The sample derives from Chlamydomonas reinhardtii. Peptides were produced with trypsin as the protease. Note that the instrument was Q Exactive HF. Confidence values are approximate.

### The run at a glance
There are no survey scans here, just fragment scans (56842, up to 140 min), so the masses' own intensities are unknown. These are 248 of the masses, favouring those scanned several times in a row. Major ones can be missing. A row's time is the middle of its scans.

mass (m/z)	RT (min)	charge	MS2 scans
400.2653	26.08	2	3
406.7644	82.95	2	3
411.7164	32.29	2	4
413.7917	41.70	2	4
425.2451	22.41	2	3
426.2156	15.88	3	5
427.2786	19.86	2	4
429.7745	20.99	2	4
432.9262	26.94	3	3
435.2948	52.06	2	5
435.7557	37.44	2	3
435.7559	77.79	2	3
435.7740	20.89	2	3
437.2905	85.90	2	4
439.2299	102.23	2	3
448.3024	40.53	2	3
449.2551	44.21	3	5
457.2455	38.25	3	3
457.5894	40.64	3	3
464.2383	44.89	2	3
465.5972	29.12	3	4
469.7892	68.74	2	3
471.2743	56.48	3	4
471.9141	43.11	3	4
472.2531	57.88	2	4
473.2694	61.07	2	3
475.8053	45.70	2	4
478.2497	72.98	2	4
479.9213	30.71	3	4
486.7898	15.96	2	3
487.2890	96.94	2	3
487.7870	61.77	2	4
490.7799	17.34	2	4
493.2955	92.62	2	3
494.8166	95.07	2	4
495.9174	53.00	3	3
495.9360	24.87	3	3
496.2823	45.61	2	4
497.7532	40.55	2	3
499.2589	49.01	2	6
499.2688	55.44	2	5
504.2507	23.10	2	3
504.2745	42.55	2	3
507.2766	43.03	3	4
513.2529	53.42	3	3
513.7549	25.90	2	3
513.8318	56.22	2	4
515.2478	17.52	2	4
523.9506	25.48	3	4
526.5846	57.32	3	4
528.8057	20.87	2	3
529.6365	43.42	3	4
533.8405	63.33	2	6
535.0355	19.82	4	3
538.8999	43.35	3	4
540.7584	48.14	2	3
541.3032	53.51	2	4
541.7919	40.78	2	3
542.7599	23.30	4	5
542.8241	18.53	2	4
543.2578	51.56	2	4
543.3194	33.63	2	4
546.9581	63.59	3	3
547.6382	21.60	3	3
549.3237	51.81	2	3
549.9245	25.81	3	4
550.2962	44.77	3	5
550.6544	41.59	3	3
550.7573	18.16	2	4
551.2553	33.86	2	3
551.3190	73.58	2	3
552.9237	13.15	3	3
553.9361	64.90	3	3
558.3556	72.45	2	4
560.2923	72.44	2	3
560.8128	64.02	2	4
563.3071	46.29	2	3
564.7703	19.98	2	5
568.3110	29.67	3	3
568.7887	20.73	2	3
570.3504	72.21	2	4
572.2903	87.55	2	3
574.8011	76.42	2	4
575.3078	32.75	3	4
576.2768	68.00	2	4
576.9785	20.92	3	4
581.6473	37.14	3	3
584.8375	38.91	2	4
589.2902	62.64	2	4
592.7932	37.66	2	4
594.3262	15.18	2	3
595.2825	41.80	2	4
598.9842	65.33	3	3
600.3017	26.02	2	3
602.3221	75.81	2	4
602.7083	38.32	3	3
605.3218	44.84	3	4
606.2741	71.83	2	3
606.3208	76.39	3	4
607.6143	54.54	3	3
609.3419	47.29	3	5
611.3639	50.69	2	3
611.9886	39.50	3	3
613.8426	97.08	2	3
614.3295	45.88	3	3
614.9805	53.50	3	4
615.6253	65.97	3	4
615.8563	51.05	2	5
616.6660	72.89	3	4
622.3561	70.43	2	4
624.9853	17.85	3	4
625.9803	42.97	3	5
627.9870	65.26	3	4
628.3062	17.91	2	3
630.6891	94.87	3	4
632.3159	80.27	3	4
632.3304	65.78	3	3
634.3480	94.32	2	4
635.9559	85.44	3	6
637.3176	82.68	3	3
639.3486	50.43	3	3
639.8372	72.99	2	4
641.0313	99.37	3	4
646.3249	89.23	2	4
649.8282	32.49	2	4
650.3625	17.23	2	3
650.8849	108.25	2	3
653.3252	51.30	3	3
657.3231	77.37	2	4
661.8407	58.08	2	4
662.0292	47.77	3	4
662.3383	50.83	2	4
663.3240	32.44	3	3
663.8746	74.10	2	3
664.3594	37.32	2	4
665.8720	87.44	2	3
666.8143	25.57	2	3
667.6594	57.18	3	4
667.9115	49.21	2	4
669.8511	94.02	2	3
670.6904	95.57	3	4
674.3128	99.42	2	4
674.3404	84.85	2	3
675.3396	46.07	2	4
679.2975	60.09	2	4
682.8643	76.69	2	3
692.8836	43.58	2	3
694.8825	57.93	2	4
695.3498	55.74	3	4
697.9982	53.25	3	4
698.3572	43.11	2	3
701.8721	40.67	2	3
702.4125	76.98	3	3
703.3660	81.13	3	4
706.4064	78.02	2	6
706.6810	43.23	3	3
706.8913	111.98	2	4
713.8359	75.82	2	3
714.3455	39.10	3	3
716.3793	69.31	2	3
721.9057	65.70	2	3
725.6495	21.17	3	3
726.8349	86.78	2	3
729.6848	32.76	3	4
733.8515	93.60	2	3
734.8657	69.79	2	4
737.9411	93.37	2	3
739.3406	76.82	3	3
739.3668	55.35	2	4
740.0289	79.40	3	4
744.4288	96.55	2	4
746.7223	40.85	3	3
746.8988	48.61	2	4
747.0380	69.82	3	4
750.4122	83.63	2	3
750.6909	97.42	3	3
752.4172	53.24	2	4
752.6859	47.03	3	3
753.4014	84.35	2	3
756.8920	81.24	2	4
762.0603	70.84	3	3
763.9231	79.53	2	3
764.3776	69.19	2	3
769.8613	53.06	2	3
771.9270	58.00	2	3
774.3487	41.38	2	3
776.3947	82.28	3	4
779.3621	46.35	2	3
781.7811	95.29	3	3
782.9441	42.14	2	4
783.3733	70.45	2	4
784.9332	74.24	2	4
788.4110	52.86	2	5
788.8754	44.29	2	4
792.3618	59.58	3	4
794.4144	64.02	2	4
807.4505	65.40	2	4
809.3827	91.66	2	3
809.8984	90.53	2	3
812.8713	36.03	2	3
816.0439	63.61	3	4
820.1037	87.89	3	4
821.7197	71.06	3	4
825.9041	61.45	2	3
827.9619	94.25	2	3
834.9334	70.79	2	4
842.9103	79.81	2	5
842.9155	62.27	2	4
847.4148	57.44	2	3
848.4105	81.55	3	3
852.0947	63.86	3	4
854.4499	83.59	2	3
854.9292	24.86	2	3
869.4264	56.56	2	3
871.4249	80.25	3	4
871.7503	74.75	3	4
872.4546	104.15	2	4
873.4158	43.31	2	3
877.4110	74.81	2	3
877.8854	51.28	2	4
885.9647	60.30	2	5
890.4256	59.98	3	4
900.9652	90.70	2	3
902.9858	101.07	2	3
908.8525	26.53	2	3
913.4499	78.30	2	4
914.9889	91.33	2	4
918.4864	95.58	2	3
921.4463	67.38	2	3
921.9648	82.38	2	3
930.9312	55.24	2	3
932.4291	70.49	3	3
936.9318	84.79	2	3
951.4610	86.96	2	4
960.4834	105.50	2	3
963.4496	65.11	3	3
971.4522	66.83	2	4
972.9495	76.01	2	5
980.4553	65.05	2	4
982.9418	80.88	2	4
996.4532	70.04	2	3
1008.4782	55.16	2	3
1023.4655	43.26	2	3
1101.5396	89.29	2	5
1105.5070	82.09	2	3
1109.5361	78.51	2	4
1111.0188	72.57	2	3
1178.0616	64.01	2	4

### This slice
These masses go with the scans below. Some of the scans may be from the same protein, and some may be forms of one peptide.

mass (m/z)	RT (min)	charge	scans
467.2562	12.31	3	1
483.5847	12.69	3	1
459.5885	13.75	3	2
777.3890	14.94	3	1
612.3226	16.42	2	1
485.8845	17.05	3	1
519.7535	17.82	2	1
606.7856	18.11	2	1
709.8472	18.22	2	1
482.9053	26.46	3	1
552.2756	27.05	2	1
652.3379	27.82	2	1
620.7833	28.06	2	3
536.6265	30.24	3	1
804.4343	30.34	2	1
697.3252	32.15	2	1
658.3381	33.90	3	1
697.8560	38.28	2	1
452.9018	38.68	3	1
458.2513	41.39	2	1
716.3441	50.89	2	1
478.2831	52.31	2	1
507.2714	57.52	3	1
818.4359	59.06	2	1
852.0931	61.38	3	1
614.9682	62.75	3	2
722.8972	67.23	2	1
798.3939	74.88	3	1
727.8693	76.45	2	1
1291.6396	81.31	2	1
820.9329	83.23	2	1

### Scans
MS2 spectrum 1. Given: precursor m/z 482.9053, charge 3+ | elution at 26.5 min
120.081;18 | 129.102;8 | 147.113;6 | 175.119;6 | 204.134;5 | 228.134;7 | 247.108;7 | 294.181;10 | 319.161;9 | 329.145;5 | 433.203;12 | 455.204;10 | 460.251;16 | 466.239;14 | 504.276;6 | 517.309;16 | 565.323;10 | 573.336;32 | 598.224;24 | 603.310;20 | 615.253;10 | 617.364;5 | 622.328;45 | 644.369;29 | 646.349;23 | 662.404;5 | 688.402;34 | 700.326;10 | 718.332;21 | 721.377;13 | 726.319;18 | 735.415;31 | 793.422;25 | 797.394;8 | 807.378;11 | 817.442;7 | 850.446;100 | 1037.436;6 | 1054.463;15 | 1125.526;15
Best match: [Gln->pyro-Glu]-QSFHDKVNDVFK
Certainty: firm
Protein: Putative NADH:ubiquinone oxidoreductase 17.8 kDa subunit (CHLRE_12g555150v5, Q6V505)
Assignments:
y1 +K	147.113
y2 +F	294.181
b5	598.224
b6 +K	726.319
b9 +VND	1054.463
y1-H2O	129.102
b7-H2O	807.378
b9-NH3	1037.436
int VND	329.145
F immonium	120.081

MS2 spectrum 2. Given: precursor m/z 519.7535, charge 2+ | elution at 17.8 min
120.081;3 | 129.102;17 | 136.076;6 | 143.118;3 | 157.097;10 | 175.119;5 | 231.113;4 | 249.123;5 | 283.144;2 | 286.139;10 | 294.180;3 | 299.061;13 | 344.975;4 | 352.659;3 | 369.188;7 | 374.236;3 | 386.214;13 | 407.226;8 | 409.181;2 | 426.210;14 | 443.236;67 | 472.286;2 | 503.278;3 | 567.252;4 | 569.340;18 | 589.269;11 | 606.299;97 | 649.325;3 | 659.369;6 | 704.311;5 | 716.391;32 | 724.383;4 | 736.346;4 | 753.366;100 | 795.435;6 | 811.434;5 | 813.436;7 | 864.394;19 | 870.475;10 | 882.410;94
Best match: GVEFYGPNR
Certainty: firm
Protein: Chlorophyll a-b binding protein of LHCII type I, chloroplastic (cabII-1, P14273)
Assignments:
y1 +R	175.119
y3 +PN	386.214
y4 +G	443.236
y5 +Y	606.299
y6 +F	753.366
y7 +E	882.410
b2 +GV	157.097
b3 +E	286.139
b8	864.394
y3-NH3	369.188
y4-NH3	426.210
y5-NH3	589.269
y6-NH3	736.346
a2	129.102
F immonium	120.081
Y immonium	136.076

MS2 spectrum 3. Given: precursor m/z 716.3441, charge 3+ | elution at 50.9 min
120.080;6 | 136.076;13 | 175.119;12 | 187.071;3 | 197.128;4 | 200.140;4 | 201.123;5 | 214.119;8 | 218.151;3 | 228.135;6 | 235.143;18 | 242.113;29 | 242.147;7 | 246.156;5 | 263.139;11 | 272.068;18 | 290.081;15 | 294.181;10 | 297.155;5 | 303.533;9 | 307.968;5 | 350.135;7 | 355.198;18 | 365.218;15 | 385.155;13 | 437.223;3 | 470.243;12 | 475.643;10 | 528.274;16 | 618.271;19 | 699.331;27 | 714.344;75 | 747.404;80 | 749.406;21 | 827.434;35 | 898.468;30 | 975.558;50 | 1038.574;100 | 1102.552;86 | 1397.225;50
Best match: unidentified

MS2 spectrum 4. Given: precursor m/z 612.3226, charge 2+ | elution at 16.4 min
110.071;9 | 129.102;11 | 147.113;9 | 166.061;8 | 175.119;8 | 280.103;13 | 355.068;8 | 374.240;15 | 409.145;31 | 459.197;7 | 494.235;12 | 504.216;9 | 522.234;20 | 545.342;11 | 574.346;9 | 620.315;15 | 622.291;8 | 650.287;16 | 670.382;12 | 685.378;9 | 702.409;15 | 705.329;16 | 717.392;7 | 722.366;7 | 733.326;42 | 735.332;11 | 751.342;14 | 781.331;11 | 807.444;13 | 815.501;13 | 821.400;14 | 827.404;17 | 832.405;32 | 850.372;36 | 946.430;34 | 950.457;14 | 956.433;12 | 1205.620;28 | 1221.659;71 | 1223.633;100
Best match: [Formyl]-HNEIQTVNIK
Certainty: good
Protein: Coatomer subunit beta' (CHLRE_02g118500v5, A8JGS8)
Assignments:
y1 +K	147.113
y3 +NI	374.240
y5 +TV	574.346
y6 +Q	702.409
y7 +I	815.501
b1 +[Formyl]-H	166.061
b2 +N	280.103
b3 +E	409.145
b4 +I	522.234
b5 +Q	650.287
b6 +T	751.342
y1-H2O	129.102
y6-NH3	685.378
b4-H2O	504.216
b6-H2O	733.326
b7-H2O	832.405
b8-H2O	946.430
a4	494.235
a5	622.291
p	1223.633
H immonium	110.071

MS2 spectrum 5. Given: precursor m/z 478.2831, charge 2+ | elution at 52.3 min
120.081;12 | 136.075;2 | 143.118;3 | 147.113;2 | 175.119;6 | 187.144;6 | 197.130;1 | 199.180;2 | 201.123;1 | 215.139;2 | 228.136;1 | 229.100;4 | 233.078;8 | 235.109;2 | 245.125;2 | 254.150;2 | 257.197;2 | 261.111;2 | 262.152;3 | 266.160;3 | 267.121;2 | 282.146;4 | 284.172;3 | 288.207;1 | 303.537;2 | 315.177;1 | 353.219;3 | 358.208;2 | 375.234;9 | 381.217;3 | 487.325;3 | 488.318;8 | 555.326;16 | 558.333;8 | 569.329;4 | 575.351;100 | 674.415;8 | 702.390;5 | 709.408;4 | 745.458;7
Best match: [Gln->pyro-Glu]-QVAVSILSR
Certainty: firm
Protein: PTC1m (PTC1p, A8HYL9)
Assignments:
y1 +R	175.119
y2 +S	262.152
y3 +L	375.234
y4 +I	488.318
y5 +S	575.351
y6 +V	674.415
y7 +A	745.458
b3 +[Gln->pyro-Glu]-QVA	282.146
b4 +V	381.217
y2-NH3	245.125
y3-NH3	358.208
y5-NH3	558.333
a3	254.150
a4	353.219
int SI	201.123

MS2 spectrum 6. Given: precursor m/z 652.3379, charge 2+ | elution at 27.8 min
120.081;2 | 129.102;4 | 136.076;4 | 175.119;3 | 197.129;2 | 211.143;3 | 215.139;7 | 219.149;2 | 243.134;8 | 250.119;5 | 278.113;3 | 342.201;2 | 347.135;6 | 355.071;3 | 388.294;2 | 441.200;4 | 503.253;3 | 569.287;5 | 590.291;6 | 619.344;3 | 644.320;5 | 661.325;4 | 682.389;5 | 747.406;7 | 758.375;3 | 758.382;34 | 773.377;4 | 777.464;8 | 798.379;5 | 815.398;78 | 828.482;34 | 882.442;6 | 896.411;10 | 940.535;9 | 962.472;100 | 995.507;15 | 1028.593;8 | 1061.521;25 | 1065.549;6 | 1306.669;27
Best match: ELVFGPASSSGPR
Certainty: firm
Protein: Uncharacterized protein (CHLRE_03g173000v5, A0A2K3DX66)
Assignments:
y1 +R	175.119
y5	503.253
y6 +S	590.291
y7 +A	661.325
y8 +P	758.382
y9 +G	815.398
y10 +F	962.472
y11 +V	1061.521
b2 +EL	243.134
b3 +V	342.201
y9-NH3	798.379
a2	215.139
F immonium	120.081

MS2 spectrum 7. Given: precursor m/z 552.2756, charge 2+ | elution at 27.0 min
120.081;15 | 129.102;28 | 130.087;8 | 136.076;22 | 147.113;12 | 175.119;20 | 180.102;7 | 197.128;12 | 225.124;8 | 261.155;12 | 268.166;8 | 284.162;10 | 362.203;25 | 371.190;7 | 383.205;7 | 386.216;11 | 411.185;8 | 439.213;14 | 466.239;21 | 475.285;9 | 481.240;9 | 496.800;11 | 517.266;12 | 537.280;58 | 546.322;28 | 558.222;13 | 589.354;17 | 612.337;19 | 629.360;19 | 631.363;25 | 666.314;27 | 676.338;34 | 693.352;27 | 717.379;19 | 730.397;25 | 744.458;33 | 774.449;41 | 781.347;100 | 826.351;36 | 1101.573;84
Best match: [Gln->pyro-Glu]-QLGEM[Oxidation]ALTGGK
Certainty: firm
Protein: Coatomer subunit beta' (CHLRE_02g118500v5, A8JGS8)
Assignments:
y1 +K	147.113
y3 +GG	261.155
y4 +T	362.203
y5 +L	475.285
y6 +A	546.322
y7 +M[Oxidation]	693.352
b2 +[Gln->pyro-Glu]-QL	225.124
b4 +GE	411.185
b5 +M[Oxidation]	558.222
y1-H2O	129.102
y1-NH3	130.087
y7-CH4SO	629.360
y7-NH3	676.338
a2	197.128

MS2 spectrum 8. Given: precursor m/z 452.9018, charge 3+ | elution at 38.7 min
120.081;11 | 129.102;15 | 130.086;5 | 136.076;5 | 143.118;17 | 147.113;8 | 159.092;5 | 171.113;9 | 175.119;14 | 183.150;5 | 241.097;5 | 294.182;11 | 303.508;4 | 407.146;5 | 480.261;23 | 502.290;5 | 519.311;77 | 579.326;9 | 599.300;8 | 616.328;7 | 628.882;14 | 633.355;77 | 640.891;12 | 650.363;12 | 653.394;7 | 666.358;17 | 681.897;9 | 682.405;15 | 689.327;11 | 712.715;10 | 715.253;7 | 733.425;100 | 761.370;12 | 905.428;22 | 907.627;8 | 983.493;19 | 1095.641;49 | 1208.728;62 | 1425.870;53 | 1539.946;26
Best match: SGTKFGEAVWFK
Certainty: good
Protein: Chlorophyll a-b binding protein of LHCII type I, chloroplastic (cabII-1, P14273)
Assignments:
y1 +K	147.113
y2 +F	294.182
y3 +W	480.261
y4 +V	579.326
y5 +A	650.363
y8 +FGE	983.493
y1-H2O	129.102
y1-NH3	130.086
b7-H2O	689.327
F immonium	120.081
W immonium	159.092

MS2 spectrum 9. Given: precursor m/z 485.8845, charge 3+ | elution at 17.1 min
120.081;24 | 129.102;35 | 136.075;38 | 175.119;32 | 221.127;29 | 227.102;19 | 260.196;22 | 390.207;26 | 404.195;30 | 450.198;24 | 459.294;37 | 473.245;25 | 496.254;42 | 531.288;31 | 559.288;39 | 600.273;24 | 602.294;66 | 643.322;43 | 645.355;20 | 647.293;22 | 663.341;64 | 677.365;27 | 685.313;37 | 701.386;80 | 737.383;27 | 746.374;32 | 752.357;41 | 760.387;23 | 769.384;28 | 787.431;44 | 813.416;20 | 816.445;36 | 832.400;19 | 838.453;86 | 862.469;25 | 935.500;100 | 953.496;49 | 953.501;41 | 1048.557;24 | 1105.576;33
Best match: KGFYFM[Oxidation]EM[Oxidation]NTR
Certainty: good
Protein: Biotin carboxylase (CHLRE_08g359350v5, A0A2K3DGE7)
Assignments:
y1 +R	175.119
y3 +NT	390.207
b4	496.254
b5 +F	643.322
y4-CH4SO	473.245
y5-CH4SO	602.294
F immonium	120.081
Y immonium	136.075
Looks chimeric with: YSQAAGPSLIHEVEPSKK [z=4] - b4 450.198, y4 459.294, y7 816.445, y8 953.501

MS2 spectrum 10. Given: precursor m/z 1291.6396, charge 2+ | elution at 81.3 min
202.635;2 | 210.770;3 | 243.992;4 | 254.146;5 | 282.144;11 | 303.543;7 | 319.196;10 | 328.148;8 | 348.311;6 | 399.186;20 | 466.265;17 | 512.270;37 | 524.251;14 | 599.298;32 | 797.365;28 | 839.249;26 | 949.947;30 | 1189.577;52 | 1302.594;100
Best match: [Formyl]-GPVQNLDDHLANPTVNNAFAFATK
Certainty: speculative
Protein: Chlorophyll a-b binding protein of LHCII type I, chloroplastic (cabII-1, P14273), if the peptide is right
Assignments:
y3 +ATK	319.196
y4 +F	466.265
b3 +[Formyl]-GPV	282.144
b5 +QN	524.251
b12	1302.594
b18²⁺	949.947
a3	254.146

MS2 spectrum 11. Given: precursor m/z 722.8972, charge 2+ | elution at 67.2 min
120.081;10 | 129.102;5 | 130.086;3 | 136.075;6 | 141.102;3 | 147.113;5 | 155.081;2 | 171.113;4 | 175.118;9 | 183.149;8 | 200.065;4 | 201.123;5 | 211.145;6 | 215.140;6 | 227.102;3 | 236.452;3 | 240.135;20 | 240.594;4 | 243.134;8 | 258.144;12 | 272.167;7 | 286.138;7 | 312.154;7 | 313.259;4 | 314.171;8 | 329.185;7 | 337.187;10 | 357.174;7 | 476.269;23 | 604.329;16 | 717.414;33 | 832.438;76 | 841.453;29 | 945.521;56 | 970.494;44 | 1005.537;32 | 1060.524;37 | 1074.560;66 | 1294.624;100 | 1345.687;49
Best match: VSALELDIQSLEK
Certainty: firm
Protein: PTC1m (PTC1p, A8HYL9)
Assignments:
y1 +K	147.113
y4 +SLE	476.269
y5 +Q	604.329
y6 +I	717.414
y7 +D	832.438
y8 +L	945.521
y9 +E	1074.560
b3 +VSA	258.144
b8	841.453
y1-H2O	129.102
y1-NH3	130.086
b3-H2O	240.135
int SL	201.123
int LE-CO	215.140
int LE	243.134
int ALE	314.171
int DIQ	357.174

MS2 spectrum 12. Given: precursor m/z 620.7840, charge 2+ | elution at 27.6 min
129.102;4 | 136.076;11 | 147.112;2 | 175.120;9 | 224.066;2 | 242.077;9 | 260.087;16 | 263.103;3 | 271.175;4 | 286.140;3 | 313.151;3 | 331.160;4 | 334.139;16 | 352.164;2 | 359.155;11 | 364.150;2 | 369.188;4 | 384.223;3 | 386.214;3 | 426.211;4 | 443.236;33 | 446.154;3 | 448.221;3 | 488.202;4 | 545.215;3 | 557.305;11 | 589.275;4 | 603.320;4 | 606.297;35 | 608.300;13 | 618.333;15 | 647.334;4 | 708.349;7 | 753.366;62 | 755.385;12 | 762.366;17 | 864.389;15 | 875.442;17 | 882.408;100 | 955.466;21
Compared with scan 2, the neutral mass is about 202.06 Da heavier. Recurring here: scan 2's y1, y3, y4, y5, y6 and y7. Shifted by that mass: that scan's b2 to 359.155 (b4 here), b3 to 488.202 (b5 here).
Best match: [Formyl]-SSGVEFYGPNR
Certainty: good
Protein: Chlorophyll a-b binding protein of LHCII type I, chloroplastic (cabII-1, P14273)
Assignments:
y1 +R	175.120
y3 +PN	386.214
y4 +G	443.236
y5 +Y	606.297
y6 +F	753.366
y7 +E	882.408
b3 +[Formyl]-SSG	260.087
b4 +V	359.155
b5 +E	488.202
y3-NH3	369.188
y4-NH3	426.211
y5-NH3	589.275
b3-H2O	242.077
a4	331.160
int GVE	286.140
Y immonium	136.076

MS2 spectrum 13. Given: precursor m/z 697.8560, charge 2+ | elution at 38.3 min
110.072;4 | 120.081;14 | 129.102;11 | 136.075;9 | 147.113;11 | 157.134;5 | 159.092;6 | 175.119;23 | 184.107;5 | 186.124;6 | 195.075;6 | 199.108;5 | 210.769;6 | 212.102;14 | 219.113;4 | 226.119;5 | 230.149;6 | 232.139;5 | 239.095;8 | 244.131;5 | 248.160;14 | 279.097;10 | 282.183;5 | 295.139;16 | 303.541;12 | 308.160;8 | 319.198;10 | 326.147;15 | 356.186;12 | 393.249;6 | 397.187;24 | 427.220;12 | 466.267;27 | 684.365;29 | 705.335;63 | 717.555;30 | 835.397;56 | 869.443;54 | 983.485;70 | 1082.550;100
Best match: NPTVNNAFAFATK
Certainty: firm
Protein: Chlorophyll a-b binding protein of LHCII type I, chloroplastic (cabII-1, P14273)
Assignments:
y1 +K	147.113
y2 +T	248.160
y3 +A	319.198
y4 +F	466.267
y6 +FA	684.365
y8 +NA	869.443
y9 +N	983.485
y10 +V	1082.550
b2 +NP	212.102
y1-H2O	129.102
y2-H2O	230.149
b2-NH3	195.075
b3-H2O	295.139
a2	184.107
int PT	199.108
int AF	219.113
F immonium	120.081

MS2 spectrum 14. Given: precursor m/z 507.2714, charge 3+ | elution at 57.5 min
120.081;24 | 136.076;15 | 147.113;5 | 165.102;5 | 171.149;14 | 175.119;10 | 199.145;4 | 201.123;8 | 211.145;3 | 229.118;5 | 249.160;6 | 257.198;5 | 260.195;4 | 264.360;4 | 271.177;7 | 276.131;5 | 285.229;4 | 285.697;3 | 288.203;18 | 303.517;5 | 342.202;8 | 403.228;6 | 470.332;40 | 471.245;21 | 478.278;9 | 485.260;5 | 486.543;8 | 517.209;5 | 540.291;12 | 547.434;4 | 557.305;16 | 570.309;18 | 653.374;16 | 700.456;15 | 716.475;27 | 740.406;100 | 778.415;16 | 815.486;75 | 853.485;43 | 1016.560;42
Best match: FQDLYISLHDLR
Certainty: good
Protein: PTC1m (PTC1p, A8HYL9)
Assignments:
y1 +R	175.119
y2 +L	288.203
y3 +D	403.228
y4 +H	540.291
y5 +L	653.374
y6 +S	740.406
y7 +I	853.485
y8 +Y	1016.560
b2 +FQ	276.131
y2-NH3	271.177
int IS	201.123
int DL	229.118
F immonium	120.081
Y immonium	136.076

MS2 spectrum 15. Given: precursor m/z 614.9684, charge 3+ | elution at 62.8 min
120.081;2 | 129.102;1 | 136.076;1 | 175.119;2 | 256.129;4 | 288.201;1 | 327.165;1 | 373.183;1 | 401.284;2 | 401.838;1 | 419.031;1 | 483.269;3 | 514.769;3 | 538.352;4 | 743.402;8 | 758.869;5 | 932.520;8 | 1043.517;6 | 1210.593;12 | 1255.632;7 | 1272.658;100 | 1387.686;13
Best match: [Formyl]-INAEDPFQNFRPGPGR
Certainty: tentative
Protein: Biotin carboxylase (CHLRE_08g359350v5, A0A2K3DGE7), if the peptide is right
Assignments:
y1 +R	175.119
y5	483.269
y9²⁺	514.769
y11 +PF	1272.658
y12 +D	1387.686
y13²⁺ +E	758.869
b2 +[Formyl]-IN	256.129
b3 +A	327.165
y11-NH3	1255.632
F immonium	120.081

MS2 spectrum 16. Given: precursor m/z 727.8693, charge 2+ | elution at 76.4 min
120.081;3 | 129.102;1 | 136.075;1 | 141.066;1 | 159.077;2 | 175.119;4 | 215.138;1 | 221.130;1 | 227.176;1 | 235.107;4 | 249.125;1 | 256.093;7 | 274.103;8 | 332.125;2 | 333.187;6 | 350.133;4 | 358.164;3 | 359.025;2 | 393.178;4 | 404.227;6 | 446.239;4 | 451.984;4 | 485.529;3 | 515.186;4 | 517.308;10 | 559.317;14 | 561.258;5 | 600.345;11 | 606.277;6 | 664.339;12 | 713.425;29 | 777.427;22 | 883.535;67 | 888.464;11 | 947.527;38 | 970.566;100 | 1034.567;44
Best match: ASDFSGLLM[Oxidation]LASAR
Certainty: firm
Protein: Coatomer subunit beta' (CHLRE_02g118500v5, A8JGS8)
Assignments:
y1 +R	175.119
y3 +SA	333.187
y4 +A	404.227
y5 +L	517.308
y6 +M[Oxidation]	664.339
y7 +L	777.427
y9 +GL	947.527
y10 +S	1034.567
b2 +AS	159.077
b3 +D	274.103
y6-CH4SO	600.345
y7-CH4SO	713.425
y9-CH4SO	883.535
y10-CH4SO	970.566
b2-H2O	141.066
b3-H2O	256.093
int SDF-H2O	332.125
int SDF	350.133
F immonium	120.081

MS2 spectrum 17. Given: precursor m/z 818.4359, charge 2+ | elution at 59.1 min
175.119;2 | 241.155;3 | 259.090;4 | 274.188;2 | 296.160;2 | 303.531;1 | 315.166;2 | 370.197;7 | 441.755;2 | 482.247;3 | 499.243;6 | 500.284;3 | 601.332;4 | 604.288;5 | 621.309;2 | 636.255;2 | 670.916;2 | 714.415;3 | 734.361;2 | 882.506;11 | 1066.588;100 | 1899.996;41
Best match: [Formyl]-LVEEAPSPALTPEVR
Certainty: good
Protein: Biotin carboxylase (CHLRE_08g359350v5, A0A2K3DGE7)
Assignments:
y1 +R	175.119
y2 +V	274.188
y4 +PE	500.284
y5 +T	601.332
y6 +L	714.415
y8 +PA	882.506
y8²⁺	441.755
y10 +PS	1066.588
b2 +[Formyl]-LV	241.155
b3 +E	370.197
b4 +E	499.243

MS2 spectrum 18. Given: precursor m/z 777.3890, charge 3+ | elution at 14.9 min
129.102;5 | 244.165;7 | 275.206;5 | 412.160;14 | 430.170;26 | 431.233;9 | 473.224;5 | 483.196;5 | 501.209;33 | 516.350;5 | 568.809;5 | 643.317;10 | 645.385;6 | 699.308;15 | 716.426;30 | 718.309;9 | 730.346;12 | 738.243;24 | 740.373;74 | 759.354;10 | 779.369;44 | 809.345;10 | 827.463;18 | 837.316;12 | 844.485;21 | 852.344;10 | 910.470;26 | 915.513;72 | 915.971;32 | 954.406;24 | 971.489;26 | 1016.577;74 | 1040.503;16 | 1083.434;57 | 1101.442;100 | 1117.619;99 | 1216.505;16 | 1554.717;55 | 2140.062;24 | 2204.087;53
Best match: unidentified

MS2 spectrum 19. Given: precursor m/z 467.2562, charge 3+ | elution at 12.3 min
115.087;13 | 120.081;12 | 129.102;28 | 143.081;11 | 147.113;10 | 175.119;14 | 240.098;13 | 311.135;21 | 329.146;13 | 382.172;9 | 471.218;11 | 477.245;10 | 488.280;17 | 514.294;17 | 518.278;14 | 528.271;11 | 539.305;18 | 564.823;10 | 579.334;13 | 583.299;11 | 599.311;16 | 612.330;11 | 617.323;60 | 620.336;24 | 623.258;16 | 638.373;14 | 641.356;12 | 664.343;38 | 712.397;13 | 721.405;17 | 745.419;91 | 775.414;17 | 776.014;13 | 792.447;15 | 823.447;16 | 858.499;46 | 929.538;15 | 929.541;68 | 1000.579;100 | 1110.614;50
Best match: AAEQAALKEAQAAK
Certainty: firm
Protein: Uncharacterized protein (CHLRE_05g244050v5, A0A2K3DS99)
Assignments:
y1 +K	147.113
y5	488.280
y6 +E	617.323
y7 +K	745.419
y8 +L	858.499
y9 +A	929.541
y10 +A	1000.579
y11²⁺ +Q	564.823
b2 +AA	143.081
b5 +EQA	471.218
y1-H2O	129.102
y6-H2O	599.311
y11-H2O	1110.614
y12-H2O²⁺	620.336
b4-H2O	382.172
b12-NH3²⁺	583.299
a2	115.087
int AEQ-H2O	311.135
int AEQ	329.146

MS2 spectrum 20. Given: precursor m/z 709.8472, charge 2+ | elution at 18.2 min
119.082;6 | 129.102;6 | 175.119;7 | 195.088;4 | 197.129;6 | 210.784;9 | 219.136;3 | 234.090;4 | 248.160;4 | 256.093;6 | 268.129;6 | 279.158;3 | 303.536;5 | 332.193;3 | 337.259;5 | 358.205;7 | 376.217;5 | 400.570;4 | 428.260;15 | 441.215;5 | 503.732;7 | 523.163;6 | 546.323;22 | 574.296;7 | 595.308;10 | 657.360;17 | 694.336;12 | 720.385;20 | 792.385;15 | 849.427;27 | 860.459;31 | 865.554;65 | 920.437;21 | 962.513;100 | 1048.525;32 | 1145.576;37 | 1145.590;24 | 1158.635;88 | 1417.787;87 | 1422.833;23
Best match: ASDPSTWQGIQTK
Certainty: firm
Protein: RRM domain-containing protein (CHLRE_16g659150v5, A0A2K3CTF1)
Assignments:
y2 +TK	248.160
y3 +Q	376.217
y5 +GI	546.323
y7 +WQ	860.459
y10 +PST	1145.590
y1-H2O	129.102
y3-H2O	358.205
y6-NH3	657.360
b3-H2O	256.093

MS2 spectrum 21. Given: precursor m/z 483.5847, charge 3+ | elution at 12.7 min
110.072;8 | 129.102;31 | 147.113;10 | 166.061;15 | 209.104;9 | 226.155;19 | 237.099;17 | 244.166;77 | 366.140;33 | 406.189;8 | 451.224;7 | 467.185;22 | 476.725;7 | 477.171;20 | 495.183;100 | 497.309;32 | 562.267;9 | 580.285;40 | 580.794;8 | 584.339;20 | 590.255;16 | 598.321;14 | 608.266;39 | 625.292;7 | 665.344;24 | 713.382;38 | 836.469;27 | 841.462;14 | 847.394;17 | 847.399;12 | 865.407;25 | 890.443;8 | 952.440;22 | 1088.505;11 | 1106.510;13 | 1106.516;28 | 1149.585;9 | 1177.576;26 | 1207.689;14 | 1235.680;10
Best match: [Formyl]-HAEELKESPGVPK
Certainty: good
Protein: Biotin carboxylase (CHLRE_08g359350v5, A0A2K3DGE7)
Assignments:
y1 +K	147.113
y2 +P	244.166
y5 +PGV	497.309
y6 +S	584.339
y7 +E	713.382
b1 +[Formyl]-H	166.061
b2 +A	237.099
b3 +E	366.140
b4 +E	495.183
b5 +L	608.266
b7 +KE	865.407
b8 +S	952.440
b8²⁺	476.725
b10 +PG	1106.510
y1-H2O	129.102
y2-H2O	226.155
b4-H2O	477.171
b5-H2O	590.255
b7-H2O	847.394
b10-H2O	1088.505
a2	209.104
H immonium	110.072

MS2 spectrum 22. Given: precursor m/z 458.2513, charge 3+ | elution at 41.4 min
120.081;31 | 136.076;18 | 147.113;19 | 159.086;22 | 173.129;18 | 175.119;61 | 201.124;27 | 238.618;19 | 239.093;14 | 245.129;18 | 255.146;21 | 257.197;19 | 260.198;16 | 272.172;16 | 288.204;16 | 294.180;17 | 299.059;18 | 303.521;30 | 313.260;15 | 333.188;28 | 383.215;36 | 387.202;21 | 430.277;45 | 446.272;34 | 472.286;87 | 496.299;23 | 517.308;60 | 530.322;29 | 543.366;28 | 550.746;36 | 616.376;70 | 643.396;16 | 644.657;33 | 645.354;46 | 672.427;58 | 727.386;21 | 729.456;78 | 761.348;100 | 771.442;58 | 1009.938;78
Best match: ISGEQLEVAIASR
Certainty: firm
Protein: Uncharacterized protein (CHLRE_02g142800v5, A8J0Q8)
Assignments:
y1 +R	175.119
y3 +AS	333.188
y4 +I	446.272
y5 +A	517.308
y6 +V	616.376
b2 +IS	201.124
a2	173.129

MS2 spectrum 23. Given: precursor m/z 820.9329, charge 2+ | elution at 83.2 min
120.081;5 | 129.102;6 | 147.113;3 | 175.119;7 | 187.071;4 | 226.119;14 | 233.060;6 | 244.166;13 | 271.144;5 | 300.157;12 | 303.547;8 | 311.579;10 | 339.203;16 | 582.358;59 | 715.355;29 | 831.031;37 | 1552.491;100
Best match: GELDSAMELLPQIPK
Certainty: good
Protein: Coatomer subunit beta' (CHLRE_02g118500v5, A8JGS8)
Assignments:
y1 +K	147.113
y2 +P	244.166
y5 +PQI	582.358
b2 +GE	187.071
b3 +L	300.157
y1-H2O	129.102
int LPQ	339.203

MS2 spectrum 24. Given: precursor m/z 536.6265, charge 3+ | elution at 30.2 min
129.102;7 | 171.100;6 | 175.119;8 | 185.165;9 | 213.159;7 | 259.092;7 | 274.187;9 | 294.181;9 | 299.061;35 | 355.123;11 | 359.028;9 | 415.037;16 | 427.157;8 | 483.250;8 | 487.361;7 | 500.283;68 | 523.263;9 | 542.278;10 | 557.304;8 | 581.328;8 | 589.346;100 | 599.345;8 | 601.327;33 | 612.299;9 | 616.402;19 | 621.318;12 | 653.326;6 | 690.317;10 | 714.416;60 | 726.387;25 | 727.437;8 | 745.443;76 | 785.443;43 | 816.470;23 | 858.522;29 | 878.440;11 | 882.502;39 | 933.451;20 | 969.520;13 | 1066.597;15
Relative to scan 17, this peptide measures about 28.00 Da lighter. Recurring here: scan 17's y1, y2, y4, y5, y6, y8 and y10. Moved by the same mass: that scan's b2 to 213.159.
Best match: LVEEAPSPALTPEVR
Certainty: firm
Protein: Biotin carboxylase (CHLRE_08g359350v5, A0A2K3DGE7)
Assignments:
y1 +R	175.119
y2 +V	274.187
y4 +PE	500.283
y5 +T	601.327
y6 +L	714.416
y7 +A	785.443
y8 +P	882.502
y9 +S	969.520
y10 +P	1066.597
b2 +LV	213.159
b5 +EEA	542.278
y4-NH3	483.250
b6-H2O	621.318
a2	185.165
int EE	259.092

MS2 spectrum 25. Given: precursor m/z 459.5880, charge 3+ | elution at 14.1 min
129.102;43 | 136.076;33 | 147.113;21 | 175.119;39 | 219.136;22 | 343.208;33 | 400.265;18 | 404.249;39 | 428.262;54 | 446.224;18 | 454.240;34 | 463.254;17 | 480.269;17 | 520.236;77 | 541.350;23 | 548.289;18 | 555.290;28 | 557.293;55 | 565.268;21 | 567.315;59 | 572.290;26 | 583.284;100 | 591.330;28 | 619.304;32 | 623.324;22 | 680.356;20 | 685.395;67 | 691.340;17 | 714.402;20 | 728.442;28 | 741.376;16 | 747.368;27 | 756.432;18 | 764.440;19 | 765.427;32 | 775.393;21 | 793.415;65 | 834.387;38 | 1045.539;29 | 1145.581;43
Best match: RSAILSGAVDTER picked at isotope +2
Certainty: good
Protein: RRM domain-containing protein (CHLRE_16g659150v5, A0A2K3CTF1)
Assignments:
y1 +R	175.119
y4 +DTE	520.236
y5 +V	619.304
y7 +GA	747.368
y8 +S	834.387
b4	428.262
b5 +L	541.350
b7 +SG	685.395
b7²⁺	343.208
b8 +A	756.432
y11-H2O²⁺	557.293
a4	400.265
a8	728.442

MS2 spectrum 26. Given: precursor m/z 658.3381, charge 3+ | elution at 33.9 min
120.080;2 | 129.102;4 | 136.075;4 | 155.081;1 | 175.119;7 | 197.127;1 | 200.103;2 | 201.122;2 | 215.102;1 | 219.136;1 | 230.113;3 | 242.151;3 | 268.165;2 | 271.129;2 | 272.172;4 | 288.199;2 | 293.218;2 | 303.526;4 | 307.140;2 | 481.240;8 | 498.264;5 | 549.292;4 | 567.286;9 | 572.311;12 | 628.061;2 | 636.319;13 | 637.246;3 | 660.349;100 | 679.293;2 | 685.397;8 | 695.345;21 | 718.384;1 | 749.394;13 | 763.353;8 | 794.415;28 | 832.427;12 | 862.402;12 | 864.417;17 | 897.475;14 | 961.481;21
Best match: VVKIDVDENPDLSNM[Oxidation]LR
Certainty: good
Protein: Uncharacterized protein (CHLRE_02g142800v5, A8J0Q8)
Assignments:
y1 +R	175.119
y2 +L	288.199
y4 +NM[Oxidation]	549.292
y5 +S	636.319
y6 +L	749.394
y7 +D	864.417
y8 +P	961.481
y8²⁺	481.240
y5-CH4SO	572.311
y6-CH4SO	685.397
y8-CH4SO	897.475
b9-NH3²⁺	498.264
b12-H2O²⁺	660.349
int LS	201.122
int DV	215.102

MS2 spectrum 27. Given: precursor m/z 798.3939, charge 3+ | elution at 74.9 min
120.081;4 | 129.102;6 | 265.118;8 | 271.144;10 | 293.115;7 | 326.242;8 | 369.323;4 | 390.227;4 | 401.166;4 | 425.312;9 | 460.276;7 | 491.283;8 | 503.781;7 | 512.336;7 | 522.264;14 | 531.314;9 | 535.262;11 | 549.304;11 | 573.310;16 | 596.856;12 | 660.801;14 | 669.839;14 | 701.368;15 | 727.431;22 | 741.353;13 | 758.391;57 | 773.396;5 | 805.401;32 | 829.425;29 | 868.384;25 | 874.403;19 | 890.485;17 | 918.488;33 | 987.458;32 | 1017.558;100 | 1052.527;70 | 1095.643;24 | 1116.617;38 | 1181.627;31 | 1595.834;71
Best match: LDGQAM[Oxidation]EILFAEEVAGGAGGGVQR picked at isotope +2
Certainty: tentative
Protein: RRM domain-containing protein (CHLRE_10g462250v5, A0A2K3DBZ4), if the peptide is right
Assignments:
y6	573.310
y8 +GA	701.368
y9 +G	758.391
y10 +A	829.425
b8	874.403
F immonium	120.081

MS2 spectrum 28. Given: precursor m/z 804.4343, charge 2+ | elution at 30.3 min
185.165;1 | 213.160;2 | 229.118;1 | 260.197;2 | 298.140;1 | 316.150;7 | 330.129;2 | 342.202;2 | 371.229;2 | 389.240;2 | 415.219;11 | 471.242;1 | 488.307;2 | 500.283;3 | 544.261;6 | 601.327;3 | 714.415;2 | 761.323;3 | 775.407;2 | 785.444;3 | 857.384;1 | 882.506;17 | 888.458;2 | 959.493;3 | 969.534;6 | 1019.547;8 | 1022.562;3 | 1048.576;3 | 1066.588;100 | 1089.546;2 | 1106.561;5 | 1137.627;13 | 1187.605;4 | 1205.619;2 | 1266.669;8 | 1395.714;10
Same neutral mass as scan 24, at another charge and at about the same time. The peaks in common include scan 24's b2, y4, y5, y6, y7, y8, y9 and y10.
Best match: LVEEAPSPALTPEVR
Certainty: firm
Protein: Biotin carboxylase (CHLRE_08g359350v5, A0A2K3DGE7)
Assignments:
y4	500.283
y5 +T	601.327
y6 +L	714.415
y7 +A	785.444
y8 +P	882.506
y9 +S	969.534
y10 +P	1066.588
y11 +A	1137.627
y12 +E	1266.669
y13 +E	1395.714
b2 +LV	213.160
b3 +E	342.202
b4 +E	471.242
y10-H2O	1048.576
a2	185.165
int VE	229.118
int EAP	298.140
int EEA	330.129

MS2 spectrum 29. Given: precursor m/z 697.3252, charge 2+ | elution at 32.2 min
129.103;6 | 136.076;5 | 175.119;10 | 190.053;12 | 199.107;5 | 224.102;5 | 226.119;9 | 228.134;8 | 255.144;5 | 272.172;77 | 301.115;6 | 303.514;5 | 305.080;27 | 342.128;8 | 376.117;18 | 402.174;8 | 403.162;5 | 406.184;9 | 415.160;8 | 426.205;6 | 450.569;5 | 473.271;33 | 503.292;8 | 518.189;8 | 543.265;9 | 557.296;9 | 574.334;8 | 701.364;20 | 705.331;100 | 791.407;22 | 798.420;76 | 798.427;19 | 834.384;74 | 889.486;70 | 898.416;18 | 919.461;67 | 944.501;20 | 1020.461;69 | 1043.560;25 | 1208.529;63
Best match: [Acetyl]-M[Oxidation]DAVQYQLDPR
Certainty: firm
Protein: Protein kinase domain-containing protein (CHLRE_17g717100v5, A0A2K3CQ32)
Assignments:
y1 +R	175.119
y2 +P	272.172
y6	791.407
y7 +Q	919.461
b1 +[Acetyl]-M[Oxidation]	190.053
b2 +D	305.080
b3 +A	376.117
y2-NH3	255.144
Y immonium	136.076
Looks chimeric with: LASTWEGIEAC[Carbamidomethyl]R [z=2] - y3 406.184, y6 705.331, y8 1020.461, y10 1208.529

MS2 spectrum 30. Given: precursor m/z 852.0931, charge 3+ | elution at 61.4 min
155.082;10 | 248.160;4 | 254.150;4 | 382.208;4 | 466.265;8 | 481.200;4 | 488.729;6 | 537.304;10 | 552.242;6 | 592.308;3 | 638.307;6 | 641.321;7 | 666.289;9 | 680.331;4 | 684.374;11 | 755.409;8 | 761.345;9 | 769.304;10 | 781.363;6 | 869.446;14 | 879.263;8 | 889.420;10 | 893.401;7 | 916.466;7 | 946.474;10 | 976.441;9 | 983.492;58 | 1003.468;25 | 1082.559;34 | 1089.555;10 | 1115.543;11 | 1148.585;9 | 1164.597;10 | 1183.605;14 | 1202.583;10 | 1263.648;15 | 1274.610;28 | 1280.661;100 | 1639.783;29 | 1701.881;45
Relative to scan 13, the neutral mass is about 1159.56 Da heavier. Shared peaks include that scan's y2, y4, y6, y8, y9 and y10.
Best match: GPVQNLDDHLANPTVNNAFAFATK
Certainty: firm
Protein: Chlorophyll a-b binding protein of LHCII type I, chloroplastic (cabII-1, P14273)
Assignments:
y2 +TK	248.160
y4 +FA	466.265
y5 +A	537.304
y6 +F	684.374
y7 +A	755.409
y8 +N	869.446
y9 +N	983.492
y10 +V	1082.559
y11 +T	1183.605
y11²⁺	592.308
y12 +P	1280.661
b2 +GP	155.082
b3 +V	254.150
b4 +Q	382.208
b9	976.441
b9²⁺	488.729
b12 +LAN	1274.610
y12-NH3	1263.648
int LDDH	481.200

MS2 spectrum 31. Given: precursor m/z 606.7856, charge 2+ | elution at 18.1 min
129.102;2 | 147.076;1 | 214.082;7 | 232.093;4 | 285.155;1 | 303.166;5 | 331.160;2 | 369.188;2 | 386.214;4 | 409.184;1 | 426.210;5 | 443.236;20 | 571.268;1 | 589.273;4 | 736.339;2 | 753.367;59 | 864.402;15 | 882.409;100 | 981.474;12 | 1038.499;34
Compared with scan 12, the neutral mass is about 28.00 Da lighter. Shared peaks include scan 12's y3, y4, y6 and y7. Moved by the same mass: scan 12's b3 to 232.093, b4 to 331.160.
Best match: SSGVEFYGPNR
Certainty: firm
Protein: Chlorophyll a-b binding protein of LHCII type I, chloroplastic (cabII-1, P14273)
Assignments:
y3 +PNR	386.214
y4 +G	443.236
y6 +FY	753.367
y7 +E	882.409
y8 +V	981.474
y9 +G	1038.499
b3 +SSG	232.093
b4 +V	331.160
y3-NH3	369.188
y4-NH3	426.210
y6-NH3	736.339
y7-H2O	864.402
b3-H2O	214.082
a2	147.076
a4	303.166

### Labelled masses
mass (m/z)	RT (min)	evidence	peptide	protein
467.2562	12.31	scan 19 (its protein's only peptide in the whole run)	AAEQAALKEAQAAK	Uncharacterized protein (A0A2K3DS99) (rests on one peptide)
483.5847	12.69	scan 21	[Formyl]-HAEELKESPGVPK	Biotin carboxylase (A0A2K3DGE7)
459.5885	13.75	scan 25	RSAILSGAVDTER picked at isotope +2	RRM domain-containing protein (A0A2K3CTF1)
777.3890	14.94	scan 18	unlabelled	-
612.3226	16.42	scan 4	[Formyl]-HNEIQTVNIK	Coatomer subunit beta' (A8JGS8)
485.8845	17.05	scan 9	KGFYFM[Oxidation]EM[Oxidation]NTR	Biotin carboxylase (A0A2K3DGE7)
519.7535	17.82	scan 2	GVEFYGPNR	cabII-1
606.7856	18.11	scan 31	SSGVEFYGPNR	cabII-1
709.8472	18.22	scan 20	ASDPSTWQGIQTK	RRM domain-containing protein (A0A2K3CTF1)
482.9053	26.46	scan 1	[Gln->pyro-Glu]-QSFHDKVNDVFK	Putative NADH:ubiquinone oxidoreductase 17.8 kDa subunit (Q6V505)
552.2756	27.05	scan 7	[Gln->pyro-Glu]-QLGEM[Oxidation]ALTGGK	Coatomer subunit beta' (A8JGS8)
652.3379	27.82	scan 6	ELVFGPASSSGPR	Uncharacterized protein (A0A2K3DX66)
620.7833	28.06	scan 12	[Formyl]-SSGVEFYGPNR	cabII-1
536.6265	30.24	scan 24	LVEEAPSPALTPEVR	Biotin carboxylase (A0A2K3DGE7)
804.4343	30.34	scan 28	LVEEAPSPALTPEVR	Biotin carboxylase (A0A2K3DGE7)
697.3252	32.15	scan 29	[Acetyl]-M[Oxidation]DAVQYQLDPR	Protein kinase domain-containing protein (A0A2K3CQ32)
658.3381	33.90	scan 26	VVKIDVDENPDLSNM[Oxidation]LR	Uncharacterized protein (A8J0Q8)
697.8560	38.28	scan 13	NPTVNNAFAFATK	cabII-1
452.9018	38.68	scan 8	SGTKFGEAVWFK	cabII-1
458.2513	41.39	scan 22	ISGEQLEVAIASR	Uncharacterized protein (A8J0Q8)
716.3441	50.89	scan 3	unlabelled	-
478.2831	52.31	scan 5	[Gln->pyro-Glu]-QVAVSILSR	PTC1p
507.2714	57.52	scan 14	FQDLYISLHDLR	PTC1p
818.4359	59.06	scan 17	[Formyl]-LVEEAPSPALTPEVR	Biotin carboxylase (A0A2K3DGE7)
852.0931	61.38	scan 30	GPVQNLDDHLANPTVNNAFAFATK	cabII-1
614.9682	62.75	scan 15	[Formyl]-INAEDPFQNFRPGPGR (only a guess)	Biotin carboxylase (A0A2K3DGE7), if the peptide is right
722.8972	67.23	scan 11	VSALELDIQSLEK	PTC1p
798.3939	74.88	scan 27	LDGQAM[Oxidation]EILFAEEVAGGAGGGVQR picked at isotope +2 (uncertain)	RRM domain-containing protein (A0A2K3DBZ4), if the peptide is right
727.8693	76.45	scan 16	ASDFSGLLM[Oxidation]LASAR	Coatomer subunit beta' (A8JGS8)
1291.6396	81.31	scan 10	[Formyl]-GPVQNLDDHLANPTVNNAFAFATK (only a guess)	cabII-1, if the peptide is right
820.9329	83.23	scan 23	GELDSAMELLPQIPK	Coatomer subunit beta' (A8JGS8)

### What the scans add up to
- Scans 2, 8, 12, 13, 30 and 31: 5 peptides of Chlorophyll a-b binding protein of LHCII type I, chloroplastic (cabII-1, P14273). These scans cover residues 31-41, 109-120 and 225-248 of its 253 residues. Scan 10 may belong here too.
- Scans 4, 7, 16 and 23: 4 peptides of Coatomer subunit beta' (CHLRE_02g118500v5, A8JGS8). These scans cover residues 319-328, 601-615, 672-682 and 693-706 of its 982 residues.
- Scans 5, 11 and 14: 3 peptides of PTC1m (PTC1p, A8HYL9). These scans cover residues 93-105, 198-209 and 449-457 of its 805 residues.
- Scans 9, 17, 21, 24 and 28: 3 peptides of Biotin carboxylase (CHLRE_08g359350v5, A0A2K3DGE7). These scans cover residues 280-294, 323-333 and 485-497 of its 515 residues. Scan 15 may belong here too.
- Scans 20 and 25: 2 peptides of RRM domain-containing protein (CHLRE_16g659150v5, A0A2K3CTF1). These scans cover residues 380-392 and 597-609 of its 925 residues.
- Scans 22 and 26: 2 peptides of Uncharacterized protein (CHLRE_02g142800v5, A8J0Q8). These scans cover residues 65-77 and 113-129 of its 183 residues.